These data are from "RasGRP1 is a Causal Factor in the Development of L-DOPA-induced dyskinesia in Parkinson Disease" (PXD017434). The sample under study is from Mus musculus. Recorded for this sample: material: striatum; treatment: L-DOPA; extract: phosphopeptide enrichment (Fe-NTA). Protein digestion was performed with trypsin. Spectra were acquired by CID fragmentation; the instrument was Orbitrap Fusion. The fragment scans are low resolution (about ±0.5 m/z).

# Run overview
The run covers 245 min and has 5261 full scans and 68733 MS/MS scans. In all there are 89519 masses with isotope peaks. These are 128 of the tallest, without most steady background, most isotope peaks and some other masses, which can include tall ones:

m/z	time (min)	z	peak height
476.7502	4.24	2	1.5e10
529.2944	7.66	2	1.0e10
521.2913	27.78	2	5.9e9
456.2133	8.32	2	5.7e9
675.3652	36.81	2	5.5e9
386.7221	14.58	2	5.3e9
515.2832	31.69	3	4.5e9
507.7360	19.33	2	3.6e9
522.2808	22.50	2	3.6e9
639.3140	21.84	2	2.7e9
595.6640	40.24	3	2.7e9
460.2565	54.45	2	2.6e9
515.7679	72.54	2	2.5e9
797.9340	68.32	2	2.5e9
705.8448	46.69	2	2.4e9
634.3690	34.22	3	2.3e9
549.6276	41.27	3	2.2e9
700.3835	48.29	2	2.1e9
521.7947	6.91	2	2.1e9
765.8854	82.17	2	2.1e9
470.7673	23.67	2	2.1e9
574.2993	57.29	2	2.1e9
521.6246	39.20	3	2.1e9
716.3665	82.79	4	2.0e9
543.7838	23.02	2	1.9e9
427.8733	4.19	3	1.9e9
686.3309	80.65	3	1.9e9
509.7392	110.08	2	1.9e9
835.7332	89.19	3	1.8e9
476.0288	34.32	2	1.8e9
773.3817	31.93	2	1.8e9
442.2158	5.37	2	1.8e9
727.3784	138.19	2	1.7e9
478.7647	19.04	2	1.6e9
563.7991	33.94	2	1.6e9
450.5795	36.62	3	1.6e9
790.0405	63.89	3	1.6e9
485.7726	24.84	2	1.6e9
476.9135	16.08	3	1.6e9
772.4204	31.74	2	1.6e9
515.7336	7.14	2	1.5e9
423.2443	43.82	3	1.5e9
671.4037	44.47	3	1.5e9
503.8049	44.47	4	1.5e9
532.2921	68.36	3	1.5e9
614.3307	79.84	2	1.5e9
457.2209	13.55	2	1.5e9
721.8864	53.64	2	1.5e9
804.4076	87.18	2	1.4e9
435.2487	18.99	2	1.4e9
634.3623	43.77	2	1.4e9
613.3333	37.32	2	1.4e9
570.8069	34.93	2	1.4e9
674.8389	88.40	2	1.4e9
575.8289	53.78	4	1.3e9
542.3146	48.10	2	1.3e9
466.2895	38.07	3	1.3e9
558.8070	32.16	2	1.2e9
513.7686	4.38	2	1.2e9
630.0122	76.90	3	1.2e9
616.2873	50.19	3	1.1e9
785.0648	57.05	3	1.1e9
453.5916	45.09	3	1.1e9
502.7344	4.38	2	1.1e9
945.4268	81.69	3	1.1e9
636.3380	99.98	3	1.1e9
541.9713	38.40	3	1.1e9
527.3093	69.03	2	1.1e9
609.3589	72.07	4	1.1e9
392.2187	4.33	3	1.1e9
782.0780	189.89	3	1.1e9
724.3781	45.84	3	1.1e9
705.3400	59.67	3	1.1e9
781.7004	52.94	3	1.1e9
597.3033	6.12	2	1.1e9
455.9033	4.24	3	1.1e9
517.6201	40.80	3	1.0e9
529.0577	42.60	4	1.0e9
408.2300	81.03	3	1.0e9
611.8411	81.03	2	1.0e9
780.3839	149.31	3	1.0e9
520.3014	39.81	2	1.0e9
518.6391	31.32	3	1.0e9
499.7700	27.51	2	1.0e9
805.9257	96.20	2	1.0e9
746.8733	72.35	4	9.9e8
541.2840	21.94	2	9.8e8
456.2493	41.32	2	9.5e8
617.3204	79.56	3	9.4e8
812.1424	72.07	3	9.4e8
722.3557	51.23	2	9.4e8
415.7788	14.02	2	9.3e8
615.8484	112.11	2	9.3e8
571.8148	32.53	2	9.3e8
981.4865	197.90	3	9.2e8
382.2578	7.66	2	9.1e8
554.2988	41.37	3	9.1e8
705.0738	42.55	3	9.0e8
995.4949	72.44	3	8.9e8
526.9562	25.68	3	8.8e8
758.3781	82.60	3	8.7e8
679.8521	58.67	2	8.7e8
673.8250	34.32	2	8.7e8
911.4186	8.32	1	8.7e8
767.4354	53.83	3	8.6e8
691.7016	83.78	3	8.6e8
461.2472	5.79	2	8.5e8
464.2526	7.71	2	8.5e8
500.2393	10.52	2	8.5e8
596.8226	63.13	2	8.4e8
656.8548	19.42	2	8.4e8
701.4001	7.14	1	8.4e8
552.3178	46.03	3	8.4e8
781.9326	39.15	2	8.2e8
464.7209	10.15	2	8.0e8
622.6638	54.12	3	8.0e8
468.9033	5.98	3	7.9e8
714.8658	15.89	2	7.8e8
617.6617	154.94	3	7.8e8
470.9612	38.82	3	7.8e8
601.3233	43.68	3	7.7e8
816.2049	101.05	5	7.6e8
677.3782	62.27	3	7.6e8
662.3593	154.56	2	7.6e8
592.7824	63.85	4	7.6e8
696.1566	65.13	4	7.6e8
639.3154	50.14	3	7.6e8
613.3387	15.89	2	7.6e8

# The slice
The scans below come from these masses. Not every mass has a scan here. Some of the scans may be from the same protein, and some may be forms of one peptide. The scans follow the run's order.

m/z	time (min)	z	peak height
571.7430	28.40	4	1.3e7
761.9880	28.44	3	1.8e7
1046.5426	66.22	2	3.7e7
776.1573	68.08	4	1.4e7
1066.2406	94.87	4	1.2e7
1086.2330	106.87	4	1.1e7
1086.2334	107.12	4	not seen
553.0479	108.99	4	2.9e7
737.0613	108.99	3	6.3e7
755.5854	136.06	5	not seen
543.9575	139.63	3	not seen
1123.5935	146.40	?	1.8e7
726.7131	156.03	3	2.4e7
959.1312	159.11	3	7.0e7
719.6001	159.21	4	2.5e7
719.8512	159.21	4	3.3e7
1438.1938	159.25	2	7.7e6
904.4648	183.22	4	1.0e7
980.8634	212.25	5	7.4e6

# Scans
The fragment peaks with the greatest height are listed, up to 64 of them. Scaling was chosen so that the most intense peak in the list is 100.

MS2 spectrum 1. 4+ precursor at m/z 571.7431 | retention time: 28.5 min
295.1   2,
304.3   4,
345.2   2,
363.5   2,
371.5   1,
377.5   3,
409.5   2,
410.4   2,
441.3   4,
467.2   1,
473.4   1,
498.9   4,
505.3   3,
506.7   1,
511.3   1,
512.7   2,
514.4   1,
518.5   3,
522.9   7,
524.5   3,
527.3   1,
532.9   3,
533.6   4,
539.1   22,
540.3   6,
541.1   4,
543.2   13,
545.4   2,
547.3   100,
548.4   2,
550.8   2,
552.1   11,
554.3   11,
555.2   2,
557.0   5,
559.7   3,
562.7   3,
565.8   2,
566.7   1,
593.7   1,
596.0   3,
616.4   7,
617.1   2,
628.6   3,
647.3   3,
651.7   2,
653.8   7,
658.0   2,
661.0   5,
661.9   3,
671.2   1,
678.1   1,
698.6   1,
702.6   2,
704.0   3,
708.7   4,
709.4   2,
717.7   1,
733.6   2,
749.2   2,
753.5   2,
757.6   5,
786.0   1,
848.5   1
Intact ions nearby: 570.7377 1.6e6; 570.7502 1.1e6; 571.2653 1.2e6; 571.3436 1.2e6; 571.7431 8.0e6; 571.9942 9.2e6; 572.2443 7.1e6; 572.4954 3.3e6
What it could be:
1) (tmt)-DSLAHQDT(ph)C(cam)ENDREER: 99%
Matched peaks:
547.3 → prec-H3PO4^4+
554.3 → y8^2+
616.4 → b4
304.3 → y2
596.0 → y9-H3PO4^2+

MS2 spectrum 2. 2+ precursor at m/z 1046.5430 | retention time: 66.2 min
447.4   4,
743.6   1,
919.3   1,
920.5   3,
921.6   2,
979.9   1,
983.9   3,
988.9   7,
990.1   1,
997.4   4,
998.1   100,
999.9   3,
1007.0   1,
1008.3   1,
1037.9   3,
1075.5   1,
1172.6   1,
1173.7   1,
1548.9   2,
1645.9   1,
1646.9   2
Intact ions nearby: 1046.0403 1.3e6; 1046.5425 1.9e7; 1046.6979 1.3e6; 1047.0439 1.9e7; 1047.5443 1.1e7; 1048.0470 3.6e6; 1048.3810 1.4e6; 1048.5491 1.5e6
What it could be:
1) (tmt)-SK(tmt)S(ph)ESDASSLDAK(tmt): 45%
2) (tmt)-S(ph)K(tmt)SESDASSLDAK(tmt): 25%
3) (tmt)-SK(tmt)SES(ph)DASSLDAK(tmt): 20%
Same sequence; the site is what is uncertain.
Matched peaks under the best match:
447.4 → y2
920.5 → y7
921.6 → y7 isotope
743.6 → b3-H3PO4
1172.6 → b6
1645.9 → b11

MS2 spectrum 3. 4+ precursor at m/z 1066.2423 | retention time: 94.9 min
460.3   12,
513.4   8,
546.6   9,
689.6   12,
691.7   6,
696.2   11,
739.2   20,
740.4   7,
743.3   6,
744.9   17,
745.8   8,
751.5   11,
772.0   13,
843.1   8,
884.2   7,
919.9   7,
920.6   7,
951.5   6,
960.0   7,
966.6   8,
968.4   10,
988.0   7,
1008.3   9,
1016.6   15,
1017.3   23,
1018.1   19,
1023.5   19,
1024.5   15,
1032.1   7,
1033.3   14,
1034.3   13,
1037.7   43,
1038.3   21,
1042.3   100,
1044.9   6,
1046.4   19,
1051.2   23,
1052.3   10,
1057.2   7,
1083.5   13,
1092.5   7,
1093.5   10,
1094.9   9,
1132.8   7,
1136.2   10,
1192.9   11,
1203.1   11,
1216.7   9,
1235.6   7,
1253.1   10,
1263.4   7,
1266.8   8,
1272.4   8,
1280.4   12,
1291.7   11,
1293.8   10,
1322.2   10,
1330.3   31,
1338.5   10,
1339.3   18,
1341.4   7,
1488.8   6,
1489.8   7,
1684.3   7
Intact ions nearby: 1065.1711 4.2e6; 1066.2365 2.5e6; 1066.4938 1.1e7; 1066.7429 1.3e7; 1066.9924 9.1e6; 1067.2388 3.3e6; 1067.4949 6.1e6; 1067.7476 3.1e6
What it could be:
1) (tmt)-ETTQPETC(cam)DGHGC(cam)ETVSPSNSATPVSLGVQS(ph)PEHK(tmt): 95%
Matched peaks:
1051.2 → b17-H2O^2+
1016.6 → b7 or b16^2+
772.0 → b12^2+
460.3 → b2
689.6 → b4
1291.7 → b9
1338.5 → b23^2+
513.4 → y2
1092.5 → y8-H3PO4
1489.8 → y11
1488.8 → y12-H3PO4
743.3 → b11^2+

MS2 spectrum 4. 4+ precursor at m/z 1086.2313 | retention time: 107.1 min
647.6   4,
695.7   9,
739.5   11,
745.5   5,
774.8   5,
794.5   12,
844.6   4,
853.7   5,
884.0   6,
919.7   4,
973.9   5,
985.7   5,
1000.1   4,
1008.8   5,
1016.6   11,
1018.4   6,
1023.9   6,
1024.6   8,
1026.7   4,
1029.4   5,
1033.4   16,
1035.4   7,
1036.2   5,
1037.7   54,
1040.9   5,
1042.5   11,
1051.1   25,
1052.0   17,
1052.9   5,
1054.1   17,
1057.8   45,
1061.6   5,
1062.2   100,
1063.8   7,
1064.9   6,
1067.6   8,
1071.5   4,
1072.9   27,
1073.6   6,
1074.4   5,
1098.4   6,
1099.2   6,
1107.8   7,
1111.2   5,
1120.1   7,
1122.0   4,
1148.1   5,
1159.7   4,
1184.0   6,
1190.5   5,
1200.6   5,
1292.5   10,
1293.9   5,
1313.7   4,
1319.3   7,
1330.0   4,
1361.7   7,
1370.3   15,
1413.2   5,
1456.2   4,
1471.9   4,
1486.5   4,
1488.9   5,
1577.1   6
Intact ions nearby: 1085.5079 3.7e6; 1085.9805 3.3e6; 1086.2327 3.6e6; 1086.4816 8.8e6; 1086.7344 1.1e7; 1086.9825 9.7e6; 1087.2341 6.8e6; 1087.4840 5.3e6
What it could be:
1) (tmt)-ETTQPETC(cam)DGHGC(cam)ETVS(ph)PSNSATPVSLGVQS(ph)PEHK(tmt): 50%
2) (tmt)-ETTQPETC(cam)DGHGC(cam)ET(ph)VSPSNSATPVSLGVQS(ph)PEHK(tmt): 10%
3) (tmt)-ETT(ph)QPETC(cam)DGHGC(cam)ETVSPSNSATPVSLGVQS(ph)PEHK(tmt): 10%
4) (tmt)-ET(ph)TQPETC(cam)DGHGC(cam)ETVSPSNSATPVSLGVQS(ph)PEHK(tmt): 5%
Same sequence; the site is what is uncertain.
Matched peaks under the best match:
1062.2 → prec-H3PO4^4+
1072.9 → y18^2+
1051.1 → b17-H3PO4^2+
739.5 → y4
1016.6 → b7 or b16^2+
1292.5 → b21^2+
695.7 → y10^2+
1035.4 → y7-H3PO4
1190.5 → y8

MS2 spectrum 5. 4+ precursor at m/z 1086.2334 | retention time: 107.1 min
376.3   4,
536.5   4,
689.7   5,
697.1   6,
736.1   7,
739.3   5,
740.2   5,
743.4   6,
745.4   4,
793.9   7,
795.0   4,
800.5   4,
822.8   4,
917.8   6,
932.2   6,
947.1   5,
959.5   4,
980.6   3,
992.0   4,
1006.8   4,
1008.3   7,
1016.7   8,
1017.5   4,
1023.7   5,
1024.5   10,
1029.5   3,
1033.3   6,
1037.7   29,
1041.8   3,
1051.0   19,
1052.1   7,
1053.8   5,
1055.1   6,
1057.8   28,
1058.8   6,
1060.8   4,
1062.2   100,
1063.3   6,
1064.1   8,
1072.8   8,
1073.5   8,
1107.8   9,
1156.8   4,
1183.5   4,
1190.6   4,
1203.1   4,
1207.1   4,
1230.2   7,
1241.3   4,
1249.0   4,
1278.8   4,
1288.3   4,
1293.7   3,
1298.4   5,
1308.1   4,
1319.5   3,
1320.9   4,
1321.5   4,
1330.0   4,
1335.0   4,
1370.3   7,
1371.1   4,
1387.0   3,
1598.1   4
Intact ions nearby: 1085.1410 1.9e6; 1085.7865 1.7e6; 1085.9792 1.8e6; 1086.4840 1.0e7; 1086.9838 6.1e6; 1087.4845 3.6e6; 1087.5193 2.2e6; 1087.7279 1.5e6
What it could be:
1) (tmt)-ETTQPETC(cam)DGHGC(cam)ETVS(ph)PSNSATPVSLGVQS(ph)PEHK(tmt): 60%
2) (tmt)-ETTQPETC(cam)DGHGC(cam)ET(ph)VSPSNSATPVSLGVQS(ph)PEHK(tmt): 15%
3) (tmt)-ETTQPETC(cam)DGHGC(cam)ETVSPS(ph)NSATPVSLGVQS(ph)PEHK(tmt): 5%
Same sequence; the site is what is uncertain.
Matched peaks under the best match:
1062.2 → prec-H3PO4^4+
1051.0 → b17-H3PO4^2+
739.3 → y4
376.3 → y1
1190.6 → y8
1207.1 → y21-H3PO4^2+
1249.0 → b20^2+

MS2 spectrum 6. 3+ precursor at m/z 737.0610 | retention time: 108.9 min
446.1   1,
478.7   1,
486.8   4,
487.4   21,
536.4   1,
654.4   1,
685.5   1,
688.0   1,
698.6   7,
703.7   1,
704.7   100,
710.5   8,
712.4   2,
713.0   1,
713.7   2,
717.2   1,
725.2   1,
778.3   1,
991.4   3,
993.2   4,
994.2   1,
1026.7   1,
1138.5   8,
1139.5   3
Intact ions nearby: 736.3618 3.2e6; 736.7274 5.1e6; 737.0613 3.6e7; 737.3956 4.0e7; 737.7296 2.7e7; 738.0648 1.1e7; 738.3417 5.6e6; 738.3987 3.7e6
What it could be:
1) (tmt)-K(tmt)RFT(ph)PEEEMFK(tmt): 90%
Matched peaks:
704.7 → prec-H3PO4^3+
487.4 → b4-H3PO4^2+
1138.5 → y7
486.8 → b8-H3PO4^3+
1139.5 → y7 isotope
713.7 → b7^2+

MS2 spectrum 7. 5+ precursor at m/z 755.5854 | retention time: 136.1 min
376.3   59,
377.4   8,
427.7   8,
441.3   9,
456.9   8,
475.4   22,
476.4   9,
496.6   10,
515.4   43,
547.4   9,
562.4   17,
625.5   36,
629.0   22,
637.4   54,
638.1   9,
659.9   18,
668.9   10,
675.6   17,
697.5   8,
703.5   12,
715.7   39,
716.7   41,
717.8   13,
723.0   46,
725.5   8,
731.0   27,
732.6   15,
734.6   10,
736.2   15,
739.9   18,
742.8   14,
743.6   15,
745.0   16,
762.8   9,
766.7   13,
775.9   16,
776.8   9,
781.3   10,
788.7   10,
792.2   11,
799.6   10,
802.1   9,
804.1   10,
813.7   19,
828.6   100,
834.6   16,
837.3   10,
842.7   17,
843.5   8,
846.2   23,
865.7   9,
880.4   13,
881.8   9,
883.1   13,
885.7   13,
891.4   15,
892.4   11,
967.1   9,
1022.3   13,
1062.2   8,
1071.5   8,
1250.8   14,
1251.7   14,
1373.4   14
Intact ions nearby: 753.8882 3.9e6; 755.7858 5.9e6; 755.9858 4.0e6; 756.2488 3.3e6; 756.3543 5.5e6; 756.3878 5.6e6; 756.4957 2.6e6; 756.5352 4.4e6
What it could be:
1) (tmt)-TQSESETQESLT(ph)PSEVTK(tmt)PFPPSDASVK(tmt): 40%
2) (tmt)-TQSESETQESLTPS(ph)EVTK(tmt)PFPPSDASVK(tmt): 30%
3) (tmt)-TQSESETQESLTPSEVT(ph)K(tmt)PFPPSDASVK(tmt): 10%
4) (tmt)-TQSESETQES(ph)LTPSEVTK(tmt)PFPPSDASVK(tmt): 5%
Same sequence; the site is what is uncertain.
Matched peaks under the best match:
376.3 → y1
637.4 → y10^2+
515.4 → y8^2+
715.7 → y16^3+
625.5 → b9^2+
475.4 → y2
813.7 → y18^3+
562.4 → y3
891.4 → b6
736.2 → prec-H3PO4^5+
1250.8 → b19-H3PO4^2+
1373.4 → b20^2+
1022.3 → b16^2+
892.4 → b6 isotope
476.4 → y2 isotope
441.3 → b2-H2O
377.4 → y1 isotope

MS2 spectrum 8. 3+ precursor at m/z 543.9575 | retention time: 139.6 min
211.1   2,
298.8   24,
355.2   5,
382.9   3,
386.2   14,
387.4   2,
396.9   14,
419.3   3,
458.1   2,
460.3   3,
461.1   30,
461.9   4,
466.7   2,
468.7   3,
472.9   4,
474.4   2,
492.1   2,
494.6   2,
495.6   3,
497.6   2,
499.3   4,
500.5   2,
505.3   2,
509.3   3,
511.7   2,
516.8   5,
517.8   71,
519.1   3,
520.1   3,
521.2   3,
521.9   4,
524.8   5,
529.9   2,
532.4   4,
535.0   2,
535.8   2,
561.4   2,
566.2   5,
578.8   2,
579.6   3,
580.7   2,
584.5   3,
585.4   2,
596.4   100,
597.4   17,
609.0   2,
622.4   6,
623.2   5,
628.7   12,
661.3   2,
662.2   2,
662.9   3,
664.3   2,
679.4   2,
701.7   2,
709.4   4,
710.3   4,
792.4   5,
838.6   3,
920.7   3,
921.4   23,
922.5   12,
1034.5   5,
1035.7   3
What it could be:
1) (tmt)-S(ph)PQGLELPLPNR: 99%
Matched peaks:
596.4 → y5
517.8 → b7^2+
461.1 → b6^2+
298.8 → y5^2+
921.4 → b6
597.4 → y5 isotope
386.2 → y3
396.9 → b5^2+
922.5 → b6 isotope
1034.5 → b7
792.4 → b5
355.2 → y6^2+
709.4 → y6
499.3 → y4
1035.7 → b7 isotope
468.7 → b7-H3PO4^2+
500.5 → y4 isotope

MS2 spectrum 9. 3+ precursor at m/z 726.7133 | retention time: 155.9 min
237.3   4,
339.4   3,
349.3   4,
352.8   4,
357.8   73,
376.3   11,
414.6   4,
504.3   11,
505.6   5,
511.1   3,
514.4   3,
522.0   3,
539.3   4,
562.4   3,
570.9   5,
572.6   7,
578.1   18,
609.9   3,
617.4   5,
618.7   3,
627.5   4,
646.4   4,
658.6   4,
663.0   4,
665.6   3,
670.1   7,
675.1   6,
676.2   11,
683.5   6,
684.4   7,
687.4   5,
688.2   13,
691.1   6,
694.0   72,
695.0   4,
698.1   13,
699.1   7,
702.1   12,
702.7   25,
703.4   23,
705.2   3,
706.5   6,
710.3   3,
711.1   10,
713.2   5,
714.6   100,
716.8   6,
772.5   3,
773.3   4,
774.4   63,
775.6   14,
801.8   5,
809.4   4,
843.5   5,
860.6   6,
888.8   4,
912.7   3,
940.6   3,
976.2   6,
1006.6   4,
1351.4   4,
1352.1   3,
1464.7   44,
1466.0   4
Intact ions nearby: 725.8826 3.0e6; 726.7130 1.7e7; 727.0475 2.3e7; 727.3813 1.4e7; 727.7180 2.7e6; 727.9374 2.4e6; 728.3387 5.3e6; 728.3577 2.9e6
What it could be:
1) (tmt)-TEWQPS(ph)PTDIPLQK(tmt): 95%
Matched peaks:
714.6 → y4
357.8 → y4^2+
694.0 → prec-H3PO4^3+
774.4 → b4
1464.7 → b10
702.7 → y10^2+
676.2 → b9^2+
376.3 → y1
504.3 → y2
570.9 → y8^2+
617.4 → y3
646.4 → b3
627.5 → b9-H3PO4^2+
940.6 → b6-H3PO4

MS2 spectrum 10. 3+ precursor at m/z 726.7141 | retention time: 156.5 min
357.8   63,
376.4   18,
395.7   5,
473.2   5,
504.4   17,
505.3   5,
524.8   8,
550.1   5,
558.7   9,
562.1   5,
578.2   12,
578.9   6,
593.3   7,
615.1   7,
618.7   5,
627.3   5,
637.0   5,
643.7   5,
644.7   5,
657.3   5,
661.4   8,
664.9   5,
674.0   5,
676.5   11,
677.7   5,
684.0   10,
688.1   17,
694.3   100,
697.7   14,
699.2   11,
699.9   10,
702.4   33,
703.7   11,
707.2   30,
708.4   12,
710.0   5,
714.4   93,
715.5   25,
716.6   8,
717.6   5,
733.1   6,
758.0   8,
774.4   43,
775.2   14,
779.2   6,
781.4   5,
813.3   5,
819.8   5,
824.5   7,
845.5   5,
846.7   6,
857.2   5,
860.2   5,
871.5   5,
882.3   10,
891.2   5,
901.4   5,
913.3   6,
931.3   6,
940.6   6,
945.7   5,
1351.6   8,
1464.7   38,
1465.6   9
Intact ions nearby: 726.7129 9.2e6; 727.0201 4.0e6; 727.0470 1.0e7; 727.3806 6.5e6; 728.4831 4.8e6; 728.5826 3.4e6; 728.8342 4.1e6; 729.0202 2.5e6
The same precursor as scan 9. Shared peaks include that scan's b4, b9^2+, b10, y1, y2, y4, y4^2+ and y10^2+.
What it could be:
1) (tmt)-TEWQPS(ph)PTDIPLQK(tmt): 90%
2) (tmt)-TEWQPSPT(ph)DIPLQK(tmt): 10%
Same sequence; the site is what is uncertain.
Matched peaks under the best match:
694.3 → prec-H3PO4^3+
714.4 → y4
357.8 → y4^2+
774.4 → b4
1464.7 → b10
702.4 → y10^2+
715.5 → y4 isotope
376.4 → y1
504.4 → y2
775.2 → b4 isotope
676.5 → b9^2+
684.0 → b10-H3PO4^2+
1465.6 → b10 isotope
1351.6 → b9
758.0 → y11-H2O^2+
940.6 → b6-H3PO4
627.3 → b9-H3PO4^2+
871.5 → b5
860.2 → y12^2+
781.4 → b11^2+
505.3 → y2 isotope

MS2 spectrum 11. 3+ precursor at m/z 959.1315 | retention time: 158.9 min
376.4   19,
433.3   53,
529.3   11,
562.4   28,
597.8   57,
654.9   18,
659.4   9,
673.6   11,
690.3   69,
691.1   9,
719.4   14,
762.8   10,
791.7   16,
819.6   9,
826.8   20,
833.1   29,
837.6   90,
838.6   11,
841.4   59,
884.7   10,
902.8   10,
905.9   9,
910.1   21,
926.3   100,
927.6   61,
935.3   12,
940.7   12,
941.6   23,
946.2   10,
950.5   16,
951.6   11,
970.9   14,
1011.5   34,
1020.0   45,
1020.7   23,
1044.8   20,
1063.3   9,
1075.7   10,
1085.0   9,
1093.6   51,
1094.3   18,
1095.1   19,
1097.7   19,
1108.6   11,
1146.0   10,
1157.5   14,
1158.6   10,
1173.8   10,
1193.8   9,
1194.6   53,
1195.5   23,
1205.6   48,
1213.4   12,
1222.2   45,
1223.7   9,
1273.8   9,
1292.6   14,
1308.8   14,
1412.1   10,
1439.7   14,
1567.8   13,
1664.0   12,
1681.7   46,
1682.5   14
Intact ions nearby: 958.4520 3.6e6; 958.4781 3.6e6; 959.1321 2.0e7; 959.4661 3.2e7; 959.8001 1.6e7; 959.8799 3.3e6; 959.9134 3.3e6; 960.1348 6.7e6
What it could be:
1) (tmt)-TPTEEGT(ph)PTSEQNPFLFQEGK(tmt): 65%
2) (tmt)-T(ph)PTEEGTPTSEQNPFLFQEGK(tmt): 25%
3) (tmt)-TPT(ph)EEGTPTSEQNPFLFQEGK(tmt): 10%
Same sequence; the site is what is uncertain.
Matched peaks under the best match:
926.3 → y14^2+
837.6 → y5
690.3 → y4
927.6 → b7-H3PO4
841.4 → b13^2+
597.8 → y8^2+
1194.6 → y8
433.3 → y2
1093.6 → b17^2+
1205.6 → b9-H2O
1681.7 → b13
1020.0 → b16^2+
1222.2 → b19^2+
562.4 → y3
1195.5 → y8 isotope
826.8 → y12^2+
1044.8 → b17-H3PO4^2+ or y16^2+
1097.7 → y7
376.4 → y1
654.9 → y9^2+
950.5 → y6
719.4 → y10^2+
1439.7 → b11
970.9 → b16-H3PO4^2+
1157.5 → b18^2+
1308.8 → y9
1292.6 → b10-H2O
1567.8 → b12
1213.4 → b19-H2O^2+
838.6 → y5 isotope
1108.6 → b18-H3PO4^2+
529.3 → b3
951.6 → y6 isotope
1223.7 → b9
819.6 → y5-H2O

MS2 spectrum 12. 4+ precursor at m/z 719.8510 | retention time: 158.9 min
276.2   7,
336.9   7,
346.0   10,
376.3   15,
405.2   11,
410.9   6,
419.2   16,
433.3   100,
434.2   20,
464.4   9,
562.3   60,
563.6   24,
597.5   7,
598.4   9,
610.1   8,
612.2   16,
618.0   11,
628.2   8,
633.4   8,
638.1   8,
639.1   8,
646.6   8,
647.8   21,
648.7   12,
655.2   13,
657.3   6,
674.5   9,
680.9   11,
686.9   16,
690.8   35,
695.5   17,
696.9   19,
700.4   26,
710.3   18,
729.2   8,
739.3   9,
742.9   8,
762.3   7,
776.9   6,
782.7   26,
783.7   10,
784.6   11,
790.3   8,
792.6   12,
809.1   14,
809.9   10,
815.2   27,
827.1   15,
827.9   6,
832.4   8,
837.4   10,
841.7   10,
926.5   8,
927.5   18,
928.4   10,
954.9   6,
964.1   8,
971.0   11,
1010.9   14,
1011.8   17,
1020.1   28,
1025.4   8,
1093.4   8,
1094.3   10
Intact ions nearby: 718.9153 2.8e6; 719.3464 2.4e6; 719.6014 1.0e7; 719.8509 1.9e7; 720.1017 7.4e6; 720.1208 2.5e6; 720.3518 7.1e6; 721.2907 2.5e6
What it could be:
1) (tmt)-T(ph)PTEEGTPTSEQNPFLFQEGK(tmt) via the M+1 peak: 65%
2) (tmt)-TPTEEGT(ph)PTSEQNPFLFQEGK(tmt) via the M+1 peak: 15%
3) (tmt)-TPT(ph)EEGTPTSEQNPFLFQEGK(tmt) via the M+1 peak: 15%
Same sequence; the site is what is uncertain.
Matched peaks under the best match:
433.3 → y2
562.3 → y3
690.8 → y4
1020.1 → b16^2+
434.2 → y2 isotope
927.5 → b7-H3PO4
695.5 → prec-H3PO4^4+
827.1 → y12^2+
376.3 → y1
792.6 → b13-H3PO4^2+
971.0 → b16-H3PO4^2+
784.6 → b12^2+
841.7 → b13^2+
928.4 → b7-H3PO4 isotope
837.4 → y5
1093.4 → b17^2+
1025.4 → b7
832.4 → b13-H2O^2+

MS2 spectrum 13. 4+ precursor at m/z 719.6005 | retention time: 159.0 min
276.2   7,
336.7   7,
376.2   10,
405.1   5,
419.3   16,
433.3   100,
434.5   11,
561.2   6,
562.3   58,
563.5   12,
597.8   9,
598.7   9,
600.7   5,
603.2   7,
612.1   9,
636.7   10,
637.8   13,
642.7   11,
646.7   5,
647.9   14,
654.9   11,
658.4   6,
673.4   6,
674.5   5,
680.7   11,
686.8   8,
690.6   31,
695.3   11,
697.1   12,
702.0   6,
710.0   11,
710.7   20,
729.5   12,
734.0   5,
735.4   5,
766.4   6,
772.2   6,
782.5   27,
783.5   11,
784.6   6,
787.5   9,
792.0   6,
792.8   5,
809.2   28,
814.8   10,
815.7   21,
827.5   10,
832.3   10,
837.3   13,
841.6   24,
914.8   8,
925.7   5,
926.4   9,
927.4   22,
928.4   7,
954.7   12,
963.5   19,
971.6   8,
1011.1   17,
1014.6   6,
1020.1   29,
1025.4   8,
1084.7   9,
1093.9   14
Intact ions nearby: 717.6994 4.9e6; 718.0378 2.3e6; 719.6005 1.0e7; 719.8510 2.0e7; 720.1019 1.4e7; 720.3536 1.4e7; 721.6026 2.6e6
What it could be:
1) (tmt)-TPTEEGT(ph)PTSEQNPFLFQEGK(tmt): 85%
2) (tmt)-TPTEEGTPT(ph)SEQNPFLFQEGK(tmt): 5%
Same sequence; the site is what is uncertain.
Matched peaks under the best match:
433.3 → y2
562.3 → y3
690.6 → y4
1020.1 → b16^2+
841.6 → b13^2+
927.4 → b7-H3PO4
963.5 → b15^2+
1011.1 → b16-H2O^2+
419.3 → y5^2+
1093.9 → b17^2+
837.3 → y5
563.5 → y3 isotope
695.3 → prec-H3PO4^4+
654.9 → y9^2+
434.5 → y2 isotope
376.2 → y1
1084.7 → b17-H2O^2+
787.5 → b5
926.4 → y14^2+
1025.4 → b7
914.8 → b15-H3PO4^2+
928.4 → b7-H3PO4 isotope
658.4 → b4
673.4 → y4-NH3
735.4 → b12-H3PO4^2+
646.7 → b10-H2O^2+

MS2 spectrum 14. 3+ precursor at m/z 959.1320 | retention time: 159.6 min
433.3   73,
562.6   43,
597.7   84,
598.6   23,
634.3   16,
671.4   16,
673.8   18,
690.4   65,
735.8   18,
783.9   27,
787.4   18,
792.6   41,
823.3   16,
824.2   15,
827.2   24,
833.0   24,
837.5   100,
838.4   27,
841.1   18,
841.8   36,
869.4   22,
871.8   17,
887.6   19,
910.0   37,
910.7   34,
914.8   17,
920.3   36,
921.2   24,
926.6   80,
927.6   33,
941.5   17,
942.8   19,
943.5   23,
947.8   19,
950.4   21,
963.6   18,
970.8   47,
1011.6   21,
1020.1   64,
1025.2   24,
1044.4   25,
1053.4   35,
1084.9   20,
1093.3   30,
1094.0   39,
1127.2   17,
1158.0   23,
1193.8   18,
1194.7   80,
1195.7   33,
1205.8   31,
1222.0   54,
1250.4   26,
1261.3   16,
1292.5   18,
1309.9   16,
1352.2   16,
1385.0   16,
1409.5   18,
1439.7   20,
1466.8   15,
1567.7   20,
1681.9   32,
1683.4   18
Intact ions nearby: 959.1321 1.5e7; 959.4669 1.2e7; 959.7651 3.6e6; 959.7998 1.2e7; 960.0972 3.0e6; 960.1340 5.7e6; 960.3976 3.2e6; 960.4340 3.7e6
The same neutral mass as scan 13, at another charge. The peaks in common include scan 13's b5, b13^2+, b15^2+, b16^2+, y2, y4 and y5.
What it could be:
1) (tmt)-TPTEEGT(ph)PTSEQNPFLFQEGK(tmt): 65%
2) (tmt)-T(ph)PTEEGTPTSEQNPFLFQEGK(tmt): 20%
3) (tmt)-TPT(ph)EEGTPTSEQNPFLFQEGK(tmt): 5%
Same sequence; the site is what is uncertain.
Matched peaks under the best match:
837.5 → y5
1194.7 → y8
926.6 → prec-H3PO4^3+
433.3 → y2
690.4 → y4
1020.1 → b16^2+
1222.0 → b19^2+
792.6 → b13-H3PO4^2+
841.8 → b13^2+
1195.7 → y8 isotope
838.4 → y5 isotope
827.2 → y12^2+
950.4 → y6
1439.7 → b11
1567.7 → b12
841.1 → b14-H3PO4^2+
787.4 → b5
963.6 → b15^2+
914.8 → b15-H3PO4^2+
671.4 → b11-H3PO4^2+

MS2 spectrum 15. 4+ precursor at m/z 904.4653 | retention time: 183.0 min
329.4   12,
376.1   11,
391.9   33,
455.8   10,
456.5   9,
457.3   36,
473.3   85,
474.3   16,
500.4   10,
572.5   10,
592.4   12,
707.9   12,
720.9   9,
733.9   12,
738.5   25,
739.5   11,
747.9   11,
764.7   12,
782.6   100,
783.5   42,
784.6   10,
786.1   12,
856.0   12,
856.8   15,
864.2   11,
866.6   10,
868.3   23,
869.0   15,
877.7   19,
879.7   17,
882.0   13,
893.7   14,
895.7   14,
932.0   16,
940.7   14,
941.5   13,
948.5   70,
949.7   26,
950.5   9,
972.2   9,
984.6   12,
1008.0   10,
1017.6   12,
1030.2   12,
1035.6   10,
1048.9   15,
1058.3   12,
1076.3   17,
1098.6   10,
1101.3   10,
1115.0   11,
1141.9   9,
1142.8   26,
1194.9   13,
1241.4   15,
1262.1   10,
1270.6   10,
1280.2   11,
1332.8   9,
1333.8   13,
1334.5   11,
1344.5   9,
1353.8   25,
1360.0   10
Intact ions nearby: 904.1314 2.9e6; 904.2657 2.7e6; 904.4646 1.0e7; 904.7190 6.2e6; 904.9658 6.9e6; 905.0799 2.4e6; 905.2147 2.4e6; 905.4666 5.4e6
What it could be:
1) (tmt)-VQPPSPLPSSIDSNSS(ph)PEEATQFQPIVPK(tmt): 70%
2) (tmt)-VQPPSPLPSSIDSNS(ph)SPEEATQFQPIVPK(tmt): 5%
3) (tmt)-VQPPSPLPSSIDSNSSPEEAT(ph)QFQPIVPK(tmt): 5%
4) (tmt)-VQPPSPLPSSIDS(ph)NSSPEEATQFQPIVPK(tmt): 5%
Same sequence; the site is what is uncertain.
Matched peaks under the best match:
782.6 → y5
473.3 → y2
948.5 → b7
783.5 → y5 isotope
457.3 → b2
391.9 → y5^2+
949.7 → b7 isotope
738.5 → b5
474.3 → y2 isotope
940.7 → y14^2+
1017.6 → a8
739.5 → b5 isotope
455.8 → y6^2+
572.5 → y3
1035.6 → y17-H3PO4^2+
1270.6 → b22-H2O^2+
1141.9 → y18^2+
1332.8 → b11

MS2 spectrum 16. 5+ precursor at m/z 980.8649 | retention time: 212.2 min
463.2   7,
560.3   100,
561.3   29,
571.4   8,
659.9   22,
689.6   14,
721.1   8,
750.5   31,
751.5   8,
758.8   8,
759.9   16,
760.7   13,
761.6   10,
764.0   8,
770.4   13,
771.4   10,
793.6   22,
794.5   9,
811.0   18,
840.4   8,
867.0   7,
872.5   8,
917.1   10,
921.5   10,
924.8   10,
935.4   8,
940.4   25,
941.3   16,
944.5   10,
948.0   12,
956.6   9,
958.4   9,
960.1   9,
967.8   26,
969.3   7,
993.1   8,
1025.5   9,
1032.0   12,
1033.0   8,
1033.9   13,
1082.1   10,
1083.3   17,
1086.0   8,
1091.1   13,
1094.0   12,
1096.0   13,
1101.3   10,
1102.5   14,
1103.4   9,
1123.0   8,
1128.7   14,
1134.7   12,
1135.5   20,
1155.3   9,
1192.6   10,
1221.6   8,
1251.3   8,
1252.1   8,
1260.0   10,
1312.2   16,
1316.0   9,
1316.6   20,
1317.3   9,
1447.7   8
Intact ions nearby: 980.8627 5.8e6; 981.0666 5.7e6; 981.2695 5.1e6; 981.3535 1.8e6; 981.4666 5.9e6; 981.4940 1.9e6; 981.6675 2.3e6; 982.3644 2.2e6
What it could be:
1) (tmt)-FAMDVPVSELAETDENSDPQIIS(ph)PYENVPSSSFFSAEPSK(tmt) via the M+1 peak: 60%
2) (tmt)-FAMDVPVSELAETDENSDPQIISPYENVPSSSFFS(ph)AEPSK(tmt) via the M+1 peak: 5%
3) (tmt)-FAMDVPVSELAETDENSDPQIISPY(ph)ENVPSSSFFSAEPSK(tmt) via the M+1 peak: 5%
Same sequence; the site is what is uncertain.
Matched peaks under the best match:
560.3 → y3
750.5 → y12^2+
561.3 → y3 isotope
793.6 → b5
1316.6 → b22^2+
689.6 → y4
1260.0 → b21^2+
794.5 → b5 isotope
1316.0 → y10
872.5 → b6-H2O
571.4 → y8^2+

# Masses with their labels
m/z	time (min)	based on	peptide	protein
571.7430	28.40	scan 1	(tmt)-DSLAHQDT(ph)C(cam)ENDREER	Ank2
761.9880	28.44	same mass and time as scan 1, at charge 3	(tmt)-DSLAHQDT(ph)C(cam)ENDREER	Ank2
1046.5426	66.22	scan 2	(tmt)-SK(tmt)S(ph)ESDASSLDAK(tmt) (site uncertain)	Ank2
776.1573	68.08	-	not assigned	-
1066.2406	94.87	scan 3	(tmt)-ETTQPETC(cam)DGHGC(cam)ETVSPSNSATPVSLGVQS(ph)PEHK(tmt)	Ank2
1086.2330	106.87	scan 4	(tmt)-ETTQPETC(cam)DGHGC(cam)ETVS(ph)PSNSATPVSLGVQS(ph)PEHK(tmt) (uncertain)	Ank2, if the peptide is right
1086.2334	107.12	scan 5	(tmt)-ETTQPETC(cam)DGHGC(cam)ETVS(ph)PSNSATPVSLGVQS(ph)PEHK(tmt) (uncertain)	Ank2, if the peptide is right
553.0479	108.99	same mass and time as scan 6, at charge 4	(tmt)-K(tmt)RFT(ph)PEEEMFK(tmt)	Ank2
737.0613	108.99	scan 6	(tmt)-K(tmt)RFT(ph)PEEEMFK(tmt)	Ank2
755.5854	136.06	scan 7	(tmt)-TQSESETQESLT(ph)PSEVTK(tmt)PFPPSDASVK(tmt) (site uncertain)	Ank2
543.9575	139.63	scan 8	(tmt)-S(ph)PQGLELPLPNR	Ank2
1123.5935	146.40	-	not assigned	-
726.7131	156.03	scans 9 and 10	(tmt)-TEWQPS(ph)PTDIPLQK(tmt)	Ank2
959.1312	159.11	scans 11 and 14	(tmt)-TPTEEGT(ph)PTSEQNPFLFQEGK(tmt) (site uncertain)	Ank2
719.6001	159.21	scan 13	(tmt)-TPTEEGT(ph)PTSEQNPFLFQEGK(tmt) (site uncertain)	Ank2
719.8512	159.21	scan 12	(tmt)-T(ph)PTEEGTPTSEQNPFLFQEGK(tmt) via the M+1 peak (site uncertain)	Ank2
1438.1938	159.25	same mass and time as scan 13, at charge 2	(tmt)-TPTEEGT(ph)PTSEQNPFLFQEGK(tmt) (site uncertain)	Ank2
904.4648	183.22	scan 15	(tmt)-VQPPSPLPSSIDSNSS(ph)PEEATQFQPIVPK(tmt) (site uncertain)	Ank2
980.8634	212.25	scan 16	(tmt)-FAMDVPVSELAETDENSDPQIIS(ph)PYENVPSSSFFSAEPSK(tmt) via the M+1 peak (uncertain)	Ank2, if the peptide is right

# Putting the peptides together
- Scans 1, 2, 3, 6, 7, 8, 9, 10, 11, 12, 13, 14 and 15: 9 peptides of Ankyrin-2 (Ank2, Q8C8R3). These scans cover residues 2322-2349, 2364-2375, 2539-2549, 2649-2677, 2725-2759, 2770-2785, 3044-3064, 3310-3323 and 3341-3353 of its 3898 residues. Scans 4, 5 and 16 may belong here too.